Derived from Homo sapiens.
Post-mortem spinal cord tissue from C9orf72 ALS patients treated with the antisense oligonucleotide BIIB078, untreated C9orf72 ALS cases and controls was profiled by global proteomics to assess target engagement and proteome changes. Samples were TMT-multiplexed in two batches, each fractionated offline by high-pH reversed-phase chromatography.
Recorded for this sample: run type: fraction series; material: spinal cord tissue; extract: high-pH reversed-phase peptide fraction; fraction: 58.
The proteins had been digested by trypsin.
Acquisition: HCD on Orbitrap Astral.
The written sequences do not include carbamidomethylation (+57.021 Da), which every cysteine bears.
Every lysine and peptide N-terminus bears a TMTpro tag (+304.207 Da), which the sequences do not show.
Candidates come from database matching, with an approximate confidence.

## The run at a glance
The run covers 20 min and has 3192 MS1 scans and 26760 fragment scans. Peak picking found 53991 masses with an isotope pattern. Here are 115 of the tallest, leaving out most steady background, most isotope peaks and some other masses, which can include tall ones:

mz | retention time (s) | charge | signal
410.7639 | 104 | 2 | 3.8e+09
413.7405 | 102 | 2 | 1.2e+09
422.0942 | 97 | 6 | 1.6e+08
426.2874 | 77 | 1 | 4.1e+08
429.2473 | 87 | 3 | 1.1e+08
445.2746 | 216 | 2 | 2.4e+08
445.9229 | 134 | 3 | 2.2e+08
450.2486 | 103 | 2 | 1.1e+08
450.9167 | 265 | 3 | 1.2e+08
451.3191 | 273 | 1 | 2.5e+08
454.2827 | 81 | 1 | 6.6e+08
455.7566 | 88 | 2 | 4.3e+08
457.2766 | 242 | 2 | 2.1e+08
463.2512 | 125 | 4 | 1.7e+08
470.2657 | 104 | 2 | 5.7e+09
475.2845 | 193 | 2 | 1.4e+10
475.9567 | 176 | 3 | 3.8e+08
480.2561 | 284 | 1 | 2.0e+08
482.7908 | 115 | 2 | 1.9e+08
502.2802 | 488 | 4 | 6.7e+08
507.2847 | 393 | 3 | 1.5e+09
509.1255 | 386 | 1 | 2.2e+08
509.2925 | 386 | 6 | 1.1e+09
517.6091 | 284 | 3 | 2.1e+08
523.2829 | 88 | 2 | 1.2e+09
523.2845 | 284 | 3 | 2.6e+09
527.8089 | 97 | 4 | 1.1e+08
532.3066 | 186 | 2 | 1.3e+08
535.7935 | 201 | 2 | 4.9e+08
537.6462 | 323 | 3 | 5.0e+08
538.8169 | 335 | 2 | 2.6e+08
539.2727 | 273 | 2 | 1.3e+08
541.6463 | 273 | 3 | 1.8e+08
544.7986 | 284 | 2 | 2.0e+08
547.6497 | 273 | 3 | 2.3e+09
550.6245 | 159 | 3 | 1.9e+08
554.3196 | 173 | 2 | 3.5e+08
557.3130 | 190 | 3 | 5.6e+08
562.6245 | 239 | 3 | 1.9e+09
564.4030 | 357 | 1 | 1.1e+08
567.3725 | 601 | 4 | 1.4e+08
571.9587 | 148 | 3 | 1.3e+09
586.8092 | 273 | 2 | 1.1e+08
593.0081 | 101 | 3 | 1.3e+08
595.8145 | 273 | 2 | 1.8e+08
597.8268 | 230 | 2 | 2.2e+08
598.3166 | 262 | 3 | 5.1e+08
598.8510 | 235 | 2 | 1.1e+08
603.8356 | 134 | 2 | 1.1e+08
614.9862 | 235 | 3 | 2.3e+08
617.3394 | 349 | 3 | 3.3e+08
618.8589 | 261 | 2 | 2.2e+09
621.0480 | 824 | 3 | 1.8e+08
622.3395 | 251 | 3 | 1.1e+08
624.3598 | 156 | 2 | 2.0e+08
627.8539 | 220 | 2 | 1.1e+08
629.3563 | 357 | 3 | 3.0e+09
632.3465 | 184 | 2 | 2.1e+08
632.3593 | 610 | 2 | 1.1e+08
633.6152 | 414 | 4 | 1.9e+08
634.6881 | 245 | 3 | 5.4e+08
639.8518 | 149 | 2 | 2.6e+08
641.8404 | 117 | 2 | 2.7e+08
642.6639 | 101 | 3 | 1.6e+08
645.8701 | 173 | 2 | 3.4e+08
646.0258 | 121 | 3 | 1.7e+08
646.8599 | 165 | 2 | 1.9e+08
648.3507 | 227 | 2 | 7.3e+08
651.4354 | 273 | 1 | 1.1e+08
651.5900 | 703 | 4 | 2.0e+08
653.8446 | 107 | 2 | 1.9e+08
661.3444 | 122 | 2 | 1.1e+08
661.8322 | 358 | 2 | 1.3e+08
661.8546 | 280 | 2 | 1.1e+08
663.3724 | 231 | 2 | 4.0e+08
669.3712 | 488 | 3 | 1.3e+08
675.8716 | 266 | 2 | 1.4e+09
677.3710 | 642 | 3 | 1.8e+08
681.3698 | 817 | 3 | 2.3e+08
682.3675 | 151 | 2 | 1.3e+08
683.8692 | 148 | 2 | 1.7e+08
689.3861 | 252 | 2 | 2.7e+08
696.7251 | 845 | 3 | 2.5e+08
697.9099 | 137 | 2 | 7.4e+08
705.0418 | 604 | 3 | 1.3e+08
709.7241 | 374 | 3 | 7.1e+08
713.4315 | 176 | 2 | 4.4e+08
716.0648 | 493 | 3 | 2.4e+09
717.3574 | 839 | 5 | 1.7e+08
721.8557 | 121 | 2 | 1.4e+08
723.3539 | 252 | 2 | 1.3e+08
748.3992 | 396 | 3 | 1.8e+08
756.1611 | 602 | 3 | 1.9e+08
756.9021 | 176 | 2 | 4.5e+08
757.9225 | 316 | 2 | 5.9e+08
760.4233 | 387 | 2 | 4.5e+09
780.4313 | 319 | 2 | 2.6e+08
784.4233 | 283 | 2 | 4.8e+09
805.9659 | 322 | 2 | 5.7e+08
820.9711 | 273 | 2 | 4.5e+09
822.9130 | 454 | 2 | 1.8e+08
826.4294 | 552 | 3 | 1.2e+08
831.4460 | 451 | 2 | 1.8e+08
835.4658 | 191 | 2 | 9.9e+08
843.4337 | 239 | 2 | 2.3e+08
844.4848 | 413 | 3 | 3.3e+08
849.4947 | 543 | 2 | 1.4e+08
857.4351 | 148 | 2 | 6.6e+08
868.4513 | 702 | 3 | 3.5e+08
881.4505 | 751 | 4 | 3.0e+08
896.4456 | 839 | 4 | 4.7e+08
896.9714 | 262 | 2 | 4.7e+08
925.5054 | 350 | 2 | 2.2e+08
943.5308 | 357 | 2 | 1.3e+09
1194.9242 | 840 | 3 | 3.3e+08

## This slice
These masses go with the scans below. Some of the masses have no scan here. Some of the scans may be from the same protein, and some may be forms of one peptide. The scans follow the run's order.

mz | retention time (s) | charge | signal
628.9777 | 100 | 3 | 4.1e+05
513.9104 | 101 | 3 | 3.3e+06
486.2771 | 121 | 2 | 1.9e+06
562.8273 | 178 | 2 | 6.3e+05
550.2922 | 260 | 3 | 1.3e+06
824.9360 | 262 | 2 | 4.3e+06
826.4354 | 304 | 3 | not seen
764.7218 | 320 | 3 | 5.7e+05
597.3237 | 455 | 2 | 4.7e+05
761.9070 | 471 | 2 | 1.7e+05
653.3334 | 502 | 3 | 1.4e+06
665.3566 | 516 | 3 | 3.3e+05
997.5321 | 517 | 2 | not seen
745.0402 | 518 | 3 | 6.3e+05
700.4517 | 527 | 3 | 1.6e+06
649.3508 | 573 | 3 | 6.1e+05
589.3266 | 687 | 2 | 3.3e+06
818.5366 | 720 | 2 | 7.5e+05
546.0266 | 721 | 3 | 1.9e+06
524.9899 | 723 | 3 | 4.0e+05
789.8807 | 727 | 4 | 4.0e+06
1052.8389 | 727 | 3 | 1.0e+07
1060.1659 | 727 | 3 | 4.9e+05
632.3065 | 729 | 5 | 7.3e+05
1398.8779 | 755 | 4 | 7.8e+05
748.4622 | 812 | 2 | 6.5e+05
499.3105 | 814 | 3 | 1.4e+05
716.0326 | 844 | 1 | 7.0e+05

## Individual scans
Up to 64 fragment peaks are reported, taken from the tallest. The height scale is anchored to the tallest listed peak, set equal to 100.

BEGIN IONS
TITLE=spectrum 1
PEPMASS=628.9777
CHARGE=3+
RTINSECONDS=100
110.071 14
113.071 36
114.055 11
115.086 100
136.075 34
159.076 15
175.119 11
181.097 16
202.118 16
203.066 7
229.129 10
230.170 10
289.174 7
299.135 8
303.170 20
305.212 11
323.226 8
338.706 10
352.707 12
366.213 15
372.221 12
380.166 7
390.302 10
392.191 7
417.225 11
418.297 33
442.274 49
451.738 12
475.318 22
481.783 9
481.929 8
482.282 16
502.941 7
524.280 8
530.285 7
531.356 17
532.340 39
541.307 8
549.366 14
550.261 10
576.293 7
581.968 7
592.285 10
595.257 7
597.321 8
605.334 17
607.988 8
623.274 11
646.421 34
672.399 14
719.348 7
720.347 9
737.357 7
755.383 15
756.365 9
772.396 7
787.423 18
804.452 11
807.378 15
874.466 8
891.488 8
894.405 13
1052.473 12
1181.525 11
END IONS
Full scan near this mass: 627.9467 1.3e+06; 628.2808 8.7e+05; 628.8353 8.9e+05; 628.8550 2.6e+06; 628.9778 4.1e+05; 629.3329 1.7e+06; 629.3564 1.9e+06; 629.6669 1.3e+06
Assignment: HYVESASSQSGCLR
Match confidence: 99%
Peak annotations:
ion	m/z
H immonium	110.071
Y immonium	136.075
y_1	175.119
b_2++	303.170
intact tag	305.212
b_3++	352.707
b_4++	417.225
b_1	442.274
b_5-H2O++	451.738
y_5	592.285
b_2	605.334
b_11++	719.348
y_6	720.347
y_7	807.378
y_8	894.405
y_10	1052.473
y_11	1181.525

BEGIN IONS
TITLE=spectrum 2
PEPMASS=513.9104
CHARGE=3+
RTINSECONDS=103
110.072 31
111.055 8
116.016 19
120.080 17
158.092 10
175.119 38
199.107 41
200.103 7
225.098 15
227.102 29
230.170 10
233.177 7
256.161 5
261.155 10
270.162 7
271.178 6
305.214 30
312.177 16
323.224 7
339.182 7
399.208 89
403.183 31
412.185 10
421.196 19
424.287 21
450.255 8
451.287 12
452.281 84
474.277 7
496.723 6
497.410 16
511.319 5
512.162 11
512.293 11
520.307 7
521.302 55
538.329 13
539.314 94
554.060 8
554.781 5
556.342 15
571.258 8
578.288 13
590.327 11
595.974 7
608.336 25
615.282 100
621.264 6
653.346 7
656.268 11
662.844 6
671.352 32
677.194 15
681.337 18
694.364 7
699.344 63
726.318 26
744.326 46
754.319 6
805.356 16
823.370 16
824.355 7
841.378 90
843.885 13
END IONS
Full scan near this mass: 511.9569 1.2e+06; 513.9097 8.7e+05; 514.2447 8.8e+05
Assignment: FSCPETDSHR
Match confidence: 99%
Peak annotations:
ion	m/z
H immonium	110.072
F immonium	120.080
y_1-NH3	158.092
y_1	175.119
int. PE-CO	199.107
int. SH	225.098
int. PE	227.102
intact tag	305.214
y_2	312.177
y_3	399.208
y_7-H2O++	412.185
y_7++	421.196
a_1	424.287
b_1	452.281
a_2	511.319
b_2-H2O	521.302
b_2	539.314
y_5	615.282
a_3	671.352
b_3-H2O	681.337
b_3	699.344
y_6-H2O	726.318
y_6	744.326
y_7-H2O	823.370
y_7-NH3	824.355
y_7	841.378

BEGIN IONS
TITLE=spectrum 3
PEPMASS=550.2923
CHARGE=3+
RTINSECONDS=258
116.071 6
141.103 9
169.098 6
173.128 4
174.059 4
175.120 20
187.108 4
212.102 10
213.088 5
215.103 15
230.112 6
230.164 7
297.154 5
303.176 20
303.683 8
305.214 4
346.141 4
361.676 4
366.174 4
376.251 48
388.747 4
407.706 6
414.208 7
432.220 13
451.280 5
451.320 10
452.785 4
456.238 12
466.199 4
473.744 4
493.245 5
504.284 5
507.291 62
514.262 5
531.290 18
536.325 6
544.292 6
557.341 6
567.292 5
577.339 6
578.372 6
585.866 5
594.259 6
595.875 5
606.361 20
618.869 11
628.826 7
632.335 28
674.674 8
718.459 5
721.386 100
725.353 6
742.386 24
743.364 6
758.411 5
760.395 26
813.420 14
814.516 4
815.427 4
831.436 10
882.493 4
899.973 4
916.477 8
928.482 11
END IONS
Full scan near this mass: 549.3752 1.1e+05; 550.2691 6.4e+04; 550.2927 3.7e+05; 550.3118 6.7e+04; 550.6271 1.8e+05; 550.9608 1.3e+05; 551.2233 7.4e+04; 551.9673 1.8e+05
Assignment: AMVDPAQTVEQR
Match confidence: 99%
Peak annotations:
ion	m/z
int. PA-CO	141.103
int. PA	169.098
y_1	175.120
int. VD-CO	187.108
int. QT-H2O	212.102
int. DP	213.088
int. VD	215.103
int. QT	230.112
int. PAQ	297.154
y_2	303.176
intact tag	305.214
int. MVD	346.141
b_1	376.251
y_7-NH3++	407.706
y_3-H2O	414.208
y_3	432.220
y_8-NH3++	456.238
b_2	507.291
y_4-NH3	514.262
y_4	531.290
precursor-H2O+++	544.292
a_3	578.372
b_3	606.361
y_5	632.335
b_4	721.386
y_6-H2O	742.386
y_6-NH3	743.364
y_6	760.395
y_7-H2O	813.420
y_7	831.436
y_8	928.482

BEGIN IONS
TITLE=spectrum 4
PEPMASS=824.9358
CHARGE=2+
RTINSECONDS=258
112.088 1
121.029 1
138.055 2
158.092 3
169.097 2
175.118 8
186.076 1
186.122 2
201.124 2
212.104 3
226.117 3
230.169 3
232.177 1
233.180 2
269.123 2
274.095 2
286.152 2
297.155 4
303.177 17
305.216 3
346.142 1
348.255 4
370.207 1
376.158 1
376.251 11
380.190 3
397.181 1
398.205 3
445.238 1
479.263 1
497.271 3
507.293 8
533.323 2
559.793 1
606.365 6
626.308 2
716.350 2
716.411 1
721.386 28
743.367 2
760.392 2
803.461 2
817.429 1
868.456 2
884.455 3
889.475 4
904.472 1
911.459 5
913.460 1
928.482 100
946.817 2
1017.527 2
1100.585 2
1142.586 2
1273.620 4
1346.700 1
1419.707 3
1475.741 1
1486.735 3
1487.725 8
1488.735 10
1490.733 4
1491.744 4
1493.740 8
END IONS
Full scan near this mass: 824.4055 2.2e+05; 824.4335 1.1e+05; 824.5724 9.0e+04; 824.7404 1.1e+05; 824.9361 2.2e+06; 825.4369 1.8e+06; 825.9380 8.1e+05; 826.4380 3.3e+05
Same neutral mass as scan 3, in a different charge state and at about the same time. The peaks in common include scan 3's b_1, b_2, b_3, b_4, y_1, y_2, y_6 and y_8.
Assignment: AMVDPAQTVEQR
Match confidence: 99%
Peak annotations:
ion	m/z
R-NH3 immonium	112.088
y_1-NH3	158.092
int. PA	169.097
y_1	175.118
int. TV	201.124
y_2-NH3	286.152
int. PAQ	297.155
y_2	303.177
intact tag	305.216
int. MVD	346.142
a_1	348.255
b_1	376.251
int. PAQT	398.205
int. PAQTV	497.271
b_2	507.293
b_3	606.365
int. PAQTVE	626.308
b_4	721.386
y_6-NH3	743.367
y_6	760.392
b_6	889.475
y_8-NH3	911.459
y_8	928.482
b_7	1017.527
y_10	1142.586
y_11	1273.620
b_10	1346.700

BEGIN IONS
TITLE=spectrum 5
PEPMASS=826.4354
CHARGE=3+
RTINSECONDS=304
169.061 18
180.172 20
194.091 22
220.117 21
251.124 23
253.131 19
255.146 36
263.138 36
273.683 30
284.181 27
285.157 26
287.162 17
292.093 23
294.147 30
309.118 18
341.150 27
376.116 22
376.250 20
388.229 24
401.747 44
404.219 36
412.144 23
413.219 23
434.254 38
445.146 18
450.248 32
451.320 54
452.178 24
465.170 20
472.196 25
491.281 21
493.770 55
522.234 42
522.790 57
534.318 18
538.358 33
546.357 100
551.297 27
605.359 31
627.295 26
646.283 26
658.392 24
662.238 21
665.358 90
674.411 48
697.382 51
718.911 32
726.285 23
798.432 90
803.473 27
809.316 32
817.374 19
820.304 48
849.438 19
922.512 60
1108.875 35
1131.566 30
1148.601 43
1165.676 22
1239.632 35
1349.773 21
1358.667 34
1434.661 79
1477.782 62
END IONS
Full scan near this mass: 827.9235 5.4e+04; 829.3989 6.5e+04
Assignment: AVAQQNQGEVPEPQDMK
Match confidence: 99%
Peak annotations:
ion	m/z
b_1	376.250
y_4-H2O++	404.219
y_4++	413.219
y_1	451.320
b_3	546.357
b_4	674.411
y_3	697.382
y_5	922.512
y_7-NH3	1131.566
y_7	1148.601

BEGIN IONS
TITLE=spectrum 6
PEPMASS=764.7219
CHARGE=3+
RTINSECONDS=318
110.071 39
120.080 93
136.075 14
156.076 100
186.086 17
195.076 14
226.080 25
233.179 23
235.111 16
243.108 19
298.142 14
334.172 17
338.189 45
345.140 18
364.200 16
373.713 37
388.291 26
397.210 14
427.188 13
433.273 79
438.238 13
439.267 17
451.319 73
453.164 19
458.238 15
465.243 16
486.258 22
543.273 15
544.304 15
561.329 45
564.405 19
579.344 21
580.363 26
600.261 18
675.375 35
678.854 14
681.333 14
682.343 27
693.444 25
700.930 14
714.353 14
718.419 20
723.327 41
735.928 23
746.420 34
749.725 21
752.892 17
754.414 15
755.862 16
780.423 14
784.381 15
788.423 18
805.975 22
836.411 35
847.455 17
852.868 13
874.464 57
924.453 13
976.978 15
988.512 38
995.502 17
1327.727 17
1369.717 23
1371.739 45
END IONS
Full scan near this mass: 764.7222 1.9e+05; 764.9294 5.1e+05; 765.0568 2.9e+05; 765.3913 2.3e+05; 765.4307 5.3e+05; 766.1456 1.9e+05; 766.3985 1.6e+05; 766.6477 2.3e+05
Assignment: QQNAQGGFSSTQDTVVALH
Match confidence: 99%
Peak annotations:
ion	m/z
H immonium	110.071
F immonium	120.080
y_1	156.076
int. QGG	243.108
int. TQD	345.140
b_1	433.273
y_4	439.267
b_2-NH3	544.304
b_2	561.329
b_3	675.375
y_13++	681.333
a_4	718.419
b_4	746.420
y_7	754.414
b_5	874.464
b_7	988.512

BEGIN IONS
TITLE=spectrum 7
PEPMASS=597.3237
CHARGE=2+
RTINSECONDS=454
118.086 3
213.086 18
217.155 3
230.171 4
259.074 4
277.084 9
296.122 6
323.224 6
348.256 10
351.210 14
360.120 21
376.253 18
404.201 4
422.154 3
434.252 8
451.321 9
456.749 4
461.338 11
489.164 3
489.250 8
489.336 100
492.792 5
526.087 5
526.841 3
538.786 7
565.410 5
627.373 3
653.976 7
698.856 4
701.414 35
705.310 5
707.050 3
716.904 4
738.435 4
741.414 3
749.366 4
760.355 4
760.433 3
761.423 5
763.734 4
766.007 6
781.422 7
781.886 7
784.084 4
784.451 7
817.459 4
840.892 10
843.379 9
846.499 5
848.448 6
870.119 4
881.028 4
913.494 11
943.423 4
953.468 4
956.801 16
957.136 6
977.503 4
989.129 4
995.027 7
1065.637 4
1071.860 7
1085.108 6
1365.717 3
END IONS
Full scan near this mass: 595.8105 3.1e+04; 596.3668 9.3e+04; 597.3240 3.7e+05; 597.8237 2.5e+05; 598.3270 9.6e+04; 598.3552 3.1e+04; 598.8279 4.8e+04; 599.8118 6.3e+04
Assignment: ALPDM[+15.9949]EVV
Match confidence: 99%
Peak annotations:
ion	m/z
y_1	118.086
y_2	217.155
a_1	348.256
int. PDM[+15.9949]	360.120
b_1	376.253
a_2	461.338
int. PDM[+15.9949]E	489.164
b_2	489.336
b_4	701.414
y_6	705.310
b_5-CH4SO	784.451
b_5	848.448
b_6-CH4SO	913.494
b_6	977.503

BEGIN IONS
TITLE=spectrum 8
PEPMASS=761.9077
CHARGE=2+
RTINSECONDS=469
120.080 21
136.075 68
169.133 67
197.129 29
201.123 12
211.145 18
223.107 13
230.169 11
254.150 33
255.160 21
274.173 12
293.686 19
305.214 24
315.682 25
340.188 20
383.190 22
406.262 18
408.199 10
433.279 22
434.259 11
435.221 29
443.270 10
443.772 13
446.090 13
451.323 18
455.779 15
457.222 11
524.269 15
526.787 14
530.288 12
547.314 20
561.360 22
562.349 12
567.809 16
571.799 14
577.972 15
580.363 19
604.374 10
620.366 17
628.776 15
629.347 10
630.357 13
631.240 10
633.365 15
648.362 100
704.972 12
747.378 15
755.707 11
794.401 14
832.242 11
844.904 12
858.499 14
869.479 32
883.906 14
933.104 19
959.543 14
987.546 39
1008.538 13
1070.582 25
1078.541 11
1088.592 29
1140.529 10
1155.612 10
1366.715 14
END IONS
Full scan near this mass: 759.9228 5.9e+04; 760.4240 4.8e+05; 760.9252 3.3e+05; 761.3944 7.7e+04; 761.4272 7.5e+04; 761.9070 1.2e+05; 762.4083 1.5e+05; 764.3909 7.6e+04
Assignment: QNTPLETPVGY
Match confidence: 99%
Peak annotations:
ion	m/z
Y immonium	136.075
int. PVG	254.150
intact tag	305.214
int. PLE	340.188
b_1	433.279
y_4	435.221
b_2-NH3	530.288
b_2	547.314
a_3	620.366
b_3-H2O	630.357
b_3	648.362
b_5	858.499
a_6	959.543
b_6	987.546
b_7-H2O	1070.582
b_7	1088.592

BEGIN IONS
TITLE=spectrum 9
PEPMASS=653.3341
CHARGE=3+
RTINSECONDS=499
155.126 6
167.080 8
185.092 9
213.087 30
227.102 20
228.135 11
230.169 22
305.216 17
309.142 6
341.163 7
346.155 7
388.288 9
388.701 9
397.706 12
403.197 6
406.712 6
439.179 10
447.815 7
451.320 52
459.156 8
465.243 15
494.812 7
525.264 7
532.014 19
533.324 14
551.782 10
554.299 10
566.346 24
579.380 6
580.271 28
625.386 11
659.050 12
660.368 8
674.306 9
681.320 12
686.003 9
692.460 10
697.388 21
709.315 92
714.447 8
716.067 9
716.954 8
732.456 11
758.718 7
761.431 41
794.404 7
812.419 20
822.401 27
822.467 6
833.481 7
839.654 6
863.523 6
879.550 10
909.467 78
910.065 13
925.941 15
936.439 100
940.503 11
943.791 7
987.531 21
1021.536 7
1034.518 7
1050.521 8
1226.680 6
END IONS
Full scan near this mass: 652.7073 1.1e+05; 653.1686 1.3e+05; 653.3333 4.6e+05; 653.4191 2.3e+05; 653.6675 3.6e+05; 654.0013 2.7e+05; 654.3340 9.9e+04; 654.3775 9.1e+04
Assignment: CDEINLPDMDK
Match confidence: 99%
Peak annotations:
ion	m/z
int. PD-CO	185.092
int. PD	213.087
int. IN	228.135
intact tag	305.216
y_4-H2O++	397.706
y_4++	406.712
y_1	451.320
int. PDMD	459.156
b_1	465.243
y_2	566.346
b_2	580.271
a_3	681.320
y_3	697.388
b_3	709.315
y_4-H2O	794.404
y_4	812.419
b_4	822.401
y_5	909.467
b_5	936.439

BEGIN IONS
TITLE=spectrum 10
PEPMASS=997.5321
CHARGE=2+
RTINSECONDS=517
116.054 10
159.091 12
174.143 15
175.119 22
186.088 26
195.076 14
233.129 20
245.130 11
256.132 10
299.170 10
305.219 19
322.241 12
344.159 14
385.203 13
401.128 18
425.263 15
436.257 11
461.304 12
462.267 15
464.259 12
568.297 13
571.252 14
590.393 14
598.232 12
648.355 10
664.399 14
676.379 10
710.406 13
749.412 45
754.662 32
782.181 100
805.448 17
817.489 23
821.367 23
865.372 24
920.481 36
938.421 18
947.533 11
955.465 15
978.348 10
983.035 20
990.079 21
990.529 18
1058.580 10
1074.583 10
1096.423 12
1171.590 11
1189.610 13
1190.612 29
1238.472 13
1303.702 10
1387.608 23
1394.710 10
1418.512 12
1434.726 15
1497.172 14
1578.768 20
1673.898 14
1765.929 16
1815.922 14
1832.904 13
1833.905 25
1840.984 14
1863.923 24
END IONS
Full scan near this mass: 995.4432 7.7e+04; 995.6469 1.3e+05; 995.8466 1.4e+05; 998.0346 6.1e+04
Assignment: QQMLDQEELLVSTR
Match confidence: 90%
Peak annotations:
ion	m/z
y_1	175.119
y_4	462.267
b_4	805.448
y_7	817.489
b_5	920.481
y_9	1074.583
y_10-H2O	1171.590
y_10	1189.610

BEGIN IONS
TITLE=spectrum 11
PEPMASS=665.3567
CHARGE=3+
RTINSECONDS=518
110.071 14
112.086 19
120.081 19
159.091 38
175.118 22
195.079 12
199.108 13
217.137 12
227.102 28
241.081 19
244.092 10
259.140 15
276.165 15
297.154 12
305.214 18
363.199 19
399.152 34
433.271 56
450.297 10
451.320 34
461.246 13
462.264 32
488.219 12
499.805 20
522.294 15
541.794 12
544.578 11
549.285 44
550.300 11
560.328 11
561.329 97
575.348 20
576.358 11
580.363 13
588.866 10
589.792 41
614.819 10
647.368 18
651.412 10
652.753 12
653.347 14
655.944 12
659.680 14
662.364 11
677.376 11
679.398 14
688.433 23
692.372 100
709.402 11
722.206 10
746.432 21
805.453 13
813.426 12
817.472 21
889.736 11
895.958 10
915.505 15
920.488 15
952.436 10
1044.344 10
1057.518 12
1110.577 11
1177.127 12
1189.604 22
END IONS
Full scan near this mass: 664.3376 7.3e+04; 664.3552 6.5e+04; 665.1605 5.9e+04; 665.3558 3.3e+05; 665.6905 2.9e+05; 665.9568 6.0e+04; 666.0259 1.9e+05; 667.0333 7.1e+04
The same neutral mass as scan 10, in a different charge state and at about the same time. The peaks in common include that scan's b_4, b_5, y_1, y_4, y_7 and y_10.
Assignment: QQMLDQEELLVSTR
Match confidence: 99%
Peak annotations:
ion	m/z
R-NH3 immonium	112.086
y_1	175.118
y_2-NH3	259.140
y_2	276.165
intact tag	305.214
y_3	363.199
b_1	433.271
y_4	462.264
int. QMLD	488.219
b_2	561.329
y_5	575.348
precursor-NH3+++	659.680
y_6	688.433
b_3	692.372
b_4	805.453
y_7	817.472
b_5	920.488
y_10	1189.604

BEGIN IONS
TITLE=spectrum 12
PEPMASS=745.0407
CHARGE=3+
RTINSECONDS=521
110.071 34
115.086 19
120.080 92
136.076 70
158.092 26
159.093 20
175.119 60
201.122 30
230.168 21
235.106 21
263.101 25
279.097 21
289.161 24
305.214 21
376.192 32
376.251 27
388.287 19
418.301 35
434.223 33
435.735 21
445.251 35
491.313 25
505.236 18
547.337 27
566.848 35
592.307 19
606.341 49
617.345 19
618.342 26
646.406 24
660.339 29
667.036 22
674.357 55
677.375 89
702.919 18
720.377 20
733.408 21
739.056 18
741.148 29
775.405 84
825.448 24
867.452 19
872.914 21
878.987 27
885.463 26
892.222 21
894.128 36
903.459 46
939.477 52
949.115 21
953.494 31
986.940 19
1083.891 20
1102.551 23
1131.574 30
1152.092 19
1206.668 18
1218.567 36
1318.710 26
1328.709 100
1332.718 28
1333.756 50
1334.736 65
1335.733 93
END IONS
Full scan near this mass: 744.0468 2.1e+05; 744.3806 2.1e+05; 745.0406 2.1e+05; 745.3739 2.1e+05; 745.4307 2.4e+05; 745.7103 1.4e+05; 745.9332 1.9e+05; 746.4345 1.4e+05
Assignment: SVDAFDYDLQTGQISNR
Match confidence: 99%
Peak annotations:
ion	m/z
F immonium	120.080
Y immonium	136.076
y_1-NH3	158.092
y_1	175.119
y_2	289.161
intact tag	305.214
y_3	376.192
b_2	491.313
b_3	606.341
y_5	617.345
y_6	674.357
b_4	677.375
y_7	775.405
y_8-H2O	885.463
y_8	903.459
b_6	939.477
b_7	1102.551
y_10	1131.574

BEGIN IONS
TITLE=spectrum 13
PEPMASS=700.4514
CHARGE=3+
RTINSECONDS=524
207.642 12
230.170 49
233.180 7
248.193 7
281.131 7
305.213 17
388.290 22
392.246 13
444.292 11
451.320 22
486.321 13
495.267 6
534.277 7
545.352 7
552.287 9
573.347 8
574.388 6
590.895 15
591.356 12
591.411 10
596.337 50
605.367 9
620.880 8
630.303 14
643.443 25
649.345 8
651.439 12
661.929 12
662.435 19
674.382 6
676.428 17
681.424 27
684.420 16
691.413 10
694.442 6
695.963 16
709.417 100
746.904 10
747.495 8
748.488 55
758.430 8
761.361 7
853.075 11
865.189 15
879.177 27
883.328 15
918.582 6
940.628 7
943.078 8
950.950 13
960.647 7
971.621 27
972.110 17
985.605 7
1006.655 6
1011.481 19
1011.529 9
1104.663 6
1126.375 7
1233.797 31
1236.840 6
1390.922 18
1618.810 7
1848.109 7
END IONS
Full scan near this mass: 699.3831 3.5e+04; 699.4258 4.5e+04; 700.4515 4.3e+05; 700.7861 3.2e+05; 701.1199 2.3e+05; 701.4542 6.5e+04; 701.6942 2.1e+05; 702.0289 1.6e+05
Assignment: SGFIPLKPTVK
Match confidence: 99%
Peak annotations:
ion	m/z
intact tag	305.213
b_1	392.246
y_1	451.320
y_5++	590.895
b_3	596.337
int. PLK	643.443
y_3	651.439
b_7++	676.428
a_4	681.424
b_4-H2O	691.413
precursor-H2O+++	694.442
y_7++	695.963
b_4	709.417
y_4	748.488
y_7	1390.922

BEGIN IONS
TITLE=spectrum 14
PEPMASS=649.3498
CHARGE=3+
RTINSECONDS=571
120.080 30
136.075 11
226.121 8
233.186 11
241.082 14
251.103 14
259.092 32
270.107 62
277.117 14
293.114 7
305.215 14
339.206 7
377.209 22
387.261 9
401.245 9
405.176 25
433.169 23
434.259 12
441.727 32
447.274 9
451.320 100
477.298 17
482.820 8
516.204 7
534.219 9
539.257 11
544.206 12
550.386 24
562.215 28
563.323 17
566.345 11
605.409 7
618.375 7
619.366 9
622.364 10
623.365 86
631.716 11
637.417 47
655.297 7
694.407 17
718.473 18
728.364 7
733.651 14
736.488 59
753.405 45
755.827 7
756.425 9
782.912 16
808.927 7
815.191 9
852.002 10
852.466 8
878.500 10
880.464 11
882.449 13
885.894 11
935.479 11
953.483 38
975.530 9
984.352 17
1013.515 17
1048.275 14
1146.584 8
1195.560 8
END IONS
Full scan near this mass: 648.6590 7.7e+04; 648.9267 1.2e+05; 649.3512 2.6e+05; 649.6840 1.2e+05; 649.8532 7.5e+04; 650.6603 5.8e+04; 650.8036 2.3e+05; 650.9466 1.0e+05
Assignment: TAFQ[+0.9840]EALDAAGDK
Match confidence: 98%
Peak annotations:
ion	m/z
F immonium	120.080
intact tag	305.215
y_1	451.320
b_2	477.298
y_2	566.345
y_3	623.365
y_4	694.407
b_4	753.405
y_6	880.464
b_5	882.449
b_6-H2O	935.479
b_6	953.483
y_7-H2O	975.530

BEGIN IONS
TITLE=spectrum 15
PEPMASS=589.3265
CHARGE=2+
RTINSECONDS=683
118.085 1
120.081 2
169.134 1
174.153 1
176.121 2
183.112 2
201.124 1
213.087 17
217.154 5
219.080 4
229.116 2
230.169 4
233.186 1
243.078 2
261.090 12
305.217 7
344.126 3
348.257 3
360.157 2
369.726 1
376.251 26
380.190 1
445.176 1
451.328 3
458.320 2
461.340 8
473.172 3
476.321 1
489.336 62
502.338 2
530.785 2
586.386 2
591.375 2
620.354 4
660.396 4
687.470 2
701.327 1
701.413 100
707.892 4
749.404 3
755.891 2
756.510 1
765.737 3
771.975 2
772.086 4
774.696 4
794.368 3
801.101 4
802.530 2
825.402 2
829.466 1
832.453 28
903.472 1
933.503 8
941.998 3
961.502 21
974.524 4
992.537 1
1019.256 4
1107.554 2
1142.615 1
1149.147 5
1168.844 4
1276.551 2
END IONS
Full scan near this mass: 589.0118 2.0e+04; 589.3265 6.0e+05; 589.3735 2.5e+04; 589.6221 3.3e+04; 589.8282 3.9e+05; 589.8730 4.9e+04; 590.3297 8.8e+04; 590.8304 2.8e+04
Relative to scan 7, this peptide measures about 15.99 Da lighter. The peaks in common include scan 7's b_1, b_2, b_4, y_1 and y_2. Shifted by that mass: that scan's b_5 to 832.453, b_6 to 961.502.
Assignment: ALPDMEVV
Match confidence: 99%
Peak annotations:
ion	m/z
y_1	118.085
int. EV-CO	201.124
int. PD	213.087
y_2	217.154
int. EV	229.116
int. ME-H2O	243.078
int. ME	261.090
int. PDM	344.126
a_1	348.257
int. MEV	360.157
b_1	376.251
a_2	461.340
int. PDME	473.172
b_2	489.336
b_3	586.386
b_4	701.413
b_5	832.453
a_6	933.503
b_6	961.502

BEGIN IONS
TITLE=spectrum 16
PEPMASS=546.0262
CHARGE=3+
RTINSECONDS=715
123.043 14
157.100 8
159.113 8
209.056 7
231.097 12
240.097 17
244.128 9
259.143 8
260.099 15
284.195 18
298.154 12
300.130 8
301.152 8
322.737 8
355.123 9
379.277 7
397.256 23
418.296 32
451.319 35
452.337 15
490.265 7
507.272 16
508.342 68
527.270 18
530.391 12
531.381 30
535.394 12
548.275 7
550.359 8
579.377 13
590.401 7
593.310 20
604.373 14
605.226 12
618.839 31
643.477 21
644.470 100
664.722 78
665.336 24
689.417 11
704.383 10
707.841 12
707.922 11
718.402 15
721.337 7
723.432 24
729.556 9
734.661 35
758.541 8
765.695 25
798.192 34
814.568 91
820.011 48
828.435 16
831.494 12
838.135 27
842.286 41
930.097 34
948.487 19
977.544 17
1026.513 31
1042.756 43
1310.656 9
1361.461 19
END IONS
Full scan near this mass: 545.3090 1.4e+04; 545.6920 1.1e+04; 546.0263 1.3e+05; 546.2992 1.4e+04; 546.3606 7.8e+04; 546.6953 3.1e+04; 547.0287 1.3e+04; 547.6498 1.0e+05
Assignment: LLLIGVSGAGK
Match confidence: 99%
Peak annotations:
ion	m/z
int. GVS	244.128
int. LIG	284.195
int. GVSG	301.152
b_1	418.296
y_1	451.319
y_2	508.342
b_2	531.381
y_3	579.377
b_3	644.470
y_5	723.432
b_5	814.568

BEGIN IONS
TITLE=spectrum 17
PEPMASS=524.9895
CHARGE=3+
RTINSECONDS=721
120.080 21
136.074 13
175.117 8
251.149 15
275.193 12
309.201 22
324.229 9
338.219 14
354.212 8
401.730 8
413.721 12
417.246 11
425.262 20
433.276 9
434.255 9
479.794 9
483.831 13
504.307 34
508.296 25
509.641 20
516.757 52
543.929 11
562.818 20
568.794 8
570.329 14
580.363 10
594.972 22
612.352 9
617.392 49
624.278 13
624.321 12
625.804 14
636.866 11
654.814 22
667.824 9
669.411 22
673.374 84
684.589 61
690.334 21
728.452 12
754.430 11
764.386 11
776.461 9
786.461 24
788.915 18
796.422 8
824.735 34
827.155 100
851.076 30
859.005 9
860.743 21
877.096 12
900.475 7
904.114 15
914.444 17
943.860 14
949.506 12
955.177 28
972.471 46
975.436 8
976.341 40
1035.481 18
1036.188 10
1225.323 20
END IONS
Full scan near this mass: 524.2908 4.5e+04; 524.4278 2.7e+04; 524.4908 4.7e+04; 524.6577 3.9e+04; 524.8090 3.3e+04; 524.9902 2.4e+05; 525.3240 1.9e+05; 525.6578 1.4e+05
Assignment: QALVAIFTHLR
Match confidence: 99%
Peak annotations:
ion	m/z
F immonium	120.080
y_1	175.117
y_3	425.262
b_1	433.276
b_2	504.307
y_4-H2O	508.296
b_3	617.392
y_5	673.374
y_6	786.461

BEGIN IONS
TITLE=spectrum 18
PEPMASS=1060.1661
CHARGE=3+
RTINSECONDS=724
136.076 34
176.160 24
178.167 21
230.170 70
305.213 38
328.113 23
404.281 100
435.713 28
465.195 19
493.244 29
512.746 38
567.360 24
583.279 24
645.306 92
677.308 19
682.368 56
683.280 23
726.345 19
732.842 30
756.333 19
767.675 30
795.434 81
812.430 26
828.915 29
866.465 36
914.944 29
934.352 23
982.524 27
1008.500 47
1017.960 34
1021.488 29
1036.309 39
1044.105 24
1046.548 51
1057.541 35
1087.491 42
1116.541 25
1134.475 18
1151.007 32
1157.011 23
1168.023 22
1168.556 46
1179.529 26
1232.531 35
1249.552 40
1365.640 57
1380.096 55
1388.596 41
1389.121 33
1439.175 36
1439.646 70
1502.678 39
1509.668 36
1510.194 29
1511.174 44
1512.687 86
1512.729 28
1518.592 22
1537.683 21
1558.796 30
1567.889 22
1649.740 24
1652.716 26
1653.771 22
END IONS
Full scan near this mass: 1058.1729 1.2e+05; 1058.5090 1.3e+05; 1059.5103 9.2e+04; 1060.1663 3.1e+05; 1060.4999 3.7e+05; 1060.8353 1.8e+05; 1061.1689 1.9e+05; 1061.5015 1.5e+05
Assignment: VYDYYETDEFAIAEYNAPCSK with a sodium ion in place of a proton (+21.982 Da); the site is not settled
Match confidence: 40%
Could also be: anything else - 60%
Peak annotations:
ion	m/z
Y immonium	136.076
intact tag	305.213
b_1	404.281
b_3	682.368
y_4	795.434
y_5	866.465
b_5	1008.500
y_15++	1021.488
y_9	1365.640

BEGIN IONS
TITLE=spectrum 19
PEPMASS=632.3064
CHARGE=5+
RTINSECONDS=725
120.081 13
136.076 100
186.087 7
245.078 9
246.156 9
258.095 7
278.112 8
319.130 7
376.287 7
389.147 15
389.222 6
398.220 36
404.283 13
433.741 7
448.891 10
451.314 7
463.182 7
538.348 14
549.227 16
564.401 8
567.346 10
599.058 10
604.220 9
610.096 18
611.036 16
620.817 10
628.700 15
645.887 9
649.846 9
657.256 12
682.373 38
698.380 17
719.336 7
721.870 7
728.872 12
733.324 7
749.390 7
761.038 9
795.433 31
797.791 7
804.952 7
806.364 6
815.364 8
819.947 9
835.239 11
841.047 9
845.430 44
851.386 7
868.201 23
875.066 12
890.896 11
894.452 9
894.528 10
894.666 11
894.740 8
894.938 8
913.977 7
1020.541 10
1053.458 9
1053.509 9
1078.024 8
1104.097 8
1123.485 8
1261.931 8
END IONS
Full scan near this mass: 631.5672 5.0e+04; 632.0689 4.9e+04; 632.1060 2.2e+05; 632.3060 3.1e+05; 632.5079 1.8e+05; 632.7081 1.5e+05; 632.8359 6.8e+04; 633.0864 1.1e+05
Assignment: VYDYYETDEFAIAEYNAPCSK as its M+1 isotope
Match confidence: 99%
Peak annotations:
ion	m/z
F immonium	120.081
Y immonium	136.076
int. NA	186.087
int. DE	245.078
int. YN	278.112
a_1	376.287
y_4-H2O++	389.222
y_4++	398.220
b_1	404.283
y_5++	433.741
y_1	451.314
int. DEFA	463.182
y_2	538.348
b_2	567.346
precursor-NH3^5	628.700
b_3	682.373
y_3	698.380
y_10++	728.872
y_4	795.433
b_4	845.430

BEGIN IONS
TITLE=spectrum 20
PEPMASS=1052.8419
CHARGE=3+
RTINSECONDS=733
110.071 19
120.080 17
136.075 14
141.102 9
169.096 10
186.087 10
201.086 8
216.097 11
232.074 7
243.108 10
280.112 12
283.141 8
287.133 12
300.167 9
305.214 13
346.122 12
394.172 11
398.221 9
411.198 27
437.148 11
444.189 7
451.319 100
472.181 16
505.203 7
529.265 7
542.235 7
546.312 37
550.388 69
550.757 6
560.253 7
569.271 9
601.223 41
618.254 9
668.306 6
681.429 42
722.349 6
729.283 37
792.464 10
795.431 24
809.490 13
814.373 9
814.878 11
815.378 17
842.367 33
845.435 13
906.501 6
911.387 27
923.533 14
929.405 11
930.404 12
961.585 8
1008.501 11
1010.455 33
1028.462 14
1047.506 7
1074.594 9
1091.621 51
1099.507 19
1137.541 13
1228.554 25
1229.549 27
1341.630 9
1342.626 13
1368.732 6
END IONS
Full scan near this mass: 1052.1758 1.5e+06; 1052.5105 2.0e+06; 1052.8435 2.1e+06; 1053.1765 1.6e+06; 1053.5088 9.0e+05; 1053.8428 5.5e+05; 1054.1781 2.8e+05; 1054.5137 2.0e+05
Assignment: VYDYYETDEFAIAEYNAPCSK
Match confidence: 90%
Peak annotations:
ion	m/z
F immonium	120.080
Y immonium	136.075
int. NAP	283.141
intact tag	305.214
int. ETD	346.122
y_4++	398.221
y_1	451.319
y_4	795.431
b_4	845.435
b_5	1008.501
b_6	1137.541
y_18-NH3++	1229.549

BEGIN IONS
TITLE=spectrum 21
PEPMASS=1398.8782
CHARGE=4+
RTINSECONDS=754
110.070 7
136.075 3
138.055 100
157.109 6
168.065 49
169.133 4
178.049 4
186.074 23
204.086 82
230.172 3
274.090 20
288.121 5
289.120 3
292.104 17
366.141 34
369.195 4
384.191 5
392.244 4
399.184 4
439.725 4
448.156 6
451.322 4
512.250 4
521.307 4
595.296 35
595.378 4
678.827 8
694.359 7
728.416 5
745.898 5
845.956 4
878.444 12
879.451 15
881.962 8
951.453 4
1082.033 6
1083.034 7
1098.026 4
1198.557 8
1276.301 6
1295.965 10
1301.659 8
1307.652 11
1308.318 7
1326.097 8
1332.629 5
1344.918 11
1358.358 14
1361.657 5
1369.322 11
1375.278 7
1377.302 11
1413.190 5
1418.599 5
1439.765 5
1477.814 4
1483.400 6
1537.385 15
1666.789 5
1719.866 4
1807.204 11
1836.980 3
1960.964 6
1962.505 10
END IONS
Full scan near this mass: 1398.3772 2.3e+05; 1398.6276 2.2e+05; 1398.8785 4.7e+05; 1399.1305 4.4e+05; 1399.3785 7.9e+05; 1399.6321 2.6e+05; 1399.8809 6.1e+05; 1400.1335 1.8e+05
Assignment: SLGNVN[+1872.6505]FTVSAEALESQELCGTEVPSVPEHGR as its M+2 isotope
Match confidence: 90%
Peak annotations:
ion	m/z
H immonium	110.070
ox HexNAc fragment	138.055
y_1-H2O	157.109
ox HexNAc-2H2O	168.065
ox HexNAc-H2O	186.074
ox HexNAc	204.086
ox NeuAc-H2O	274.090
ox NeuAc	292.104
ox HexHexNAc	366.141
y_3	369.195
b_1	392.244
y_8++	439.725
y_5	595.296
y_6	694.359
y_8	878.444
y_8 isotope	879.451
y_20++	1098.026
Y1+++	1307.652
y_25-H2O++	1332.629
Y4+++	1483.400
Y5+++	1537.385
y_15	1666.789
b_15	1836.980
Y1++	1960.964

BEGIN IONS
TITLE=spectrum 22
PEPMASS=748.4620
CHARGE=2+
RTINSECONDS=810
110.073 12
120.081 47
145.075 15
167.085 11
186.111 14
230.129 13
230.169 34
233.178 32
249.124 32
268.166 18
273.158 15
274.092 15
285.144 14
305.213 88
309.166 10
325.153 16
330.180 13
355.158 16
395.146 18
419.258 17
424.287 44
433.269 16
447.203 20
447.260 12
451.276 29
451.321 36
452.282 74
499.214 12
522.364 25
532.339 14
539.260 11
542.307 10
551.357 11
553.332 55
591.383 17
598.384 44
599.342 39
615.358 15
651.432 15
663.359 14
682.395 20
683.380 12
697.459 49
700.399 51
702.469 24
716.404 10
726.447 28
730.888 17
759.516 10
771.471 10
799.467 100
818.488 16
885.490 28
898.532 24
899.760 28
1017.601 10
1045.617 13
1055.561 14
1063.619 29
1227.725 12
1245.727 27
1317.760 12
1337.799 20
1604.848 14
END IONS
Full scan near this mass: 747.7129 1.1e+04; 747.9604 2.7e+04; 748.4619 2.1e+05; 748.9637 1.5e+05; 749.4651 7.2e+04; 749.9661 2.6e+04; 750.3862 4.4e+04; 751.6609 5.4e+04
Assignment: FTFVVFK
Match confidence: 99%
Peak annotations:
ion	m/z
F immonium	120.081
intact tag	305.213
a_1	424.287
int. TFVV	447.260
y_1	451.321
b_1	452.282
b_2	553.332
y_2	598.384
b_3-H2O	682.395
y_3	697.459
b_3	700.399
a_4	771.471
b_4	799.467
b_5	898.532
b_6	1045.617

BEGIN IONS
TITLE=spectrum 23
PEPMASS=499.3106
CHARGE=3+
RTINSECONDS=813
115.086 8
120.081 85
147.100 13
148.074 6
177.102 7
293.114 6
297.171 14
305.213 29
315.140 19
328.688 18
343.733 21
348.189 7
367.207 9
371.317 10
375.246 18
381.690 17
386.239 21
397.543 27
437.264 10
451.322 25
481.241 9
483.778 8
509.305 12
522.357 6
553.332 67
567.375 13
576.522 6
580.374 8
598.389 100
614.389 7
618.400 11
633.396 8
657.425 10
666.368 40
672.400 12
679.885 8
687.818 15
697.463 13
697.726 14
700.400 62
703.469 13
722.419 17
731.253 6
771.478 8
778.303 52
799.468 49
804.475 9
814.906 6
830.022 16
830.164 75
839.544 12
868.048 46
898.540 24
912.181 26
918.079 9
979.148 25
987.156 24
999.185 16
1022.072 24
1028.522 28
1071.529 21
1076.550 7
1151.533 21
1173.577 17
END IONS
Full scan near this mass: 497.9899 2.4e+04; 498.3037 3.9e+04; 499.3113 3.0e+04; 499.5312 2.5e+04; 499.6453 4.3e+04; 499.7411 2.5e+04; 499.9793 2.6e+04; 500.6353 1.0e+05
Same neutral mass as scan 22, at another charge and at about the same time. Recurring here: scan 22's b_2, b_3, b_4, b_5, y_1, y_2 and y_3.
Assignment: FTFVVFK
Match confidence: 98%
Peak annotations:
ion	m/z
F immonium	120.081
intact tag	305.213
y_1	451.322
b_2	553.332
y_2	598.389
a_3	672.400
y_3	697.463
b_3	700.400
a_4	771.478
b_4	799.468
b_5	898.540

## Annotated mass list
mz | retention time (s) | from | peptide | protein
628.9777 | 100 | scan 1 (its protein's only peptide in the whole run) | HYVESASSQSGCLR | NECAB1 (rests on one peptide)
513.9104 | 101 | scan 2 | FSCPETDSHR | CPT1A
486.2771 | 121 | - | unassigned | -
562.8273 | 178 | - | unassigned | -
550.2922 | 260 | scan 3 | AMVDPAQTVEQR | CPT1A
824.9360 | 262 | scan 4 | AMVDPAQTVEQR | CPT1A
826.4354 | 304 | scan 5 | AVAQQNQGEVPEPQDMK | DYNC1H1
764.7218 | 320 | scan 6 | QQNAQGGFSSTQDTVVALH | A2M (or a close relative)
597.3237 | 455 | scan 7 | ALPDM[+15.9949]EVV | DYNC1H1
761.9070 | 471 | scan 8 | QNTPLETPVGY | DOCK7
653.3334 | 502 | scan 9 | CDEINLPDMDK | DYNC1H1
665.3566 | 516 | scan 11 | QQMLDQEELLVSTR | KIF5A
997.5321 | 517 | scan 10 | QQMLDQEELLVSTR | KIF5A
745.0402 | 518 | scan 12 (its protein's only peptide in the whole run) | SVDAFDYDLQTGQISNR | RGN (rests on one peptide)
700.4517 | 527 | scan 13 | SGFIPLKPTVK | A2M (or a close relative)
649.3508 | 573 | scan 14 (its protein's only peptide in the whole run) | TAFQ[+0.9840]EALDAAGDK | TXN (rests on one peptide)
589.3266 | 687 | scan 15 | ALPDMEVV | DYNC1H1
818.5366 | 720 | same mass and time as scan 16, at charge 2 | LLLIGVSGAGK | DYNC1H1
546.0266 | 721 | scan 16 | LLLIGVSGAGK | DYNC1H1
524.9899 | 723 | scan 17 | QALVAIFTHLR | DYNC1H1
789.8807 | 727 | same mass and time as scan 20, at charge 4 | VYDYYETDEFAIAEYNAPCSK | A2M
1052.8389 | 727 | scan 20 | VYDYYETDEFAIAEYNAPCSK | A2M
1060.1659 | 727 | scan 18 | VYDYYETDEFAIAEYNAPCSK with a sodium ion in place of a proton (+21.982 Da); the site is not settled (only a guess) | A2M, if the peptide is right
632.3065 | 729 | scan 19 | VYDYYETDEFAIAEYNAPCSK as its M+1 isotope | A2M
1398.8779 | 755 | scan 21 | SLGNVN[+1872.6505]FTVSAEALESQELCGTEVPSVPEHGR as its M+2 isotope | A2M
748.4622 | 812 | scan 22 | FTFVVFK | CPT1A
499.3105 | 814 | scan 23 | FTFVVFK | CPT1A
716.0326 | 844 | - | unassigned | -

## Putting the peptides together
- Scans 2, 3, 4, 22 and 23: 3 peptides of Carnitine O-palmitoyltransferase 1, liver isoform (CPT1A, P50416). These scans cover residues 457-463, 618-629 and 740-749 of its 773 residues.
- Scans 5, 7, 9, 15, 16 and 17: 5 peptides of Cytoplasmic dynein 1 heavy chain 1 (DYNC1H1, Q14204). These scans cover residues 355-365, 490-506, 2611-2618, 2663-2673 and 2933-2943 of its 4646 residues.
- Scans 6, 13, 19, 20 and 21: 4 peptides of Alpha-2-macroglobulin (A2M, P01023). These scans cover residues 864-895, 1241-1259, 1387-1397 and 1449-1469 of its 1474 residues. 2 of the peptides could also come from a close relative. Scan 18 may belong here too.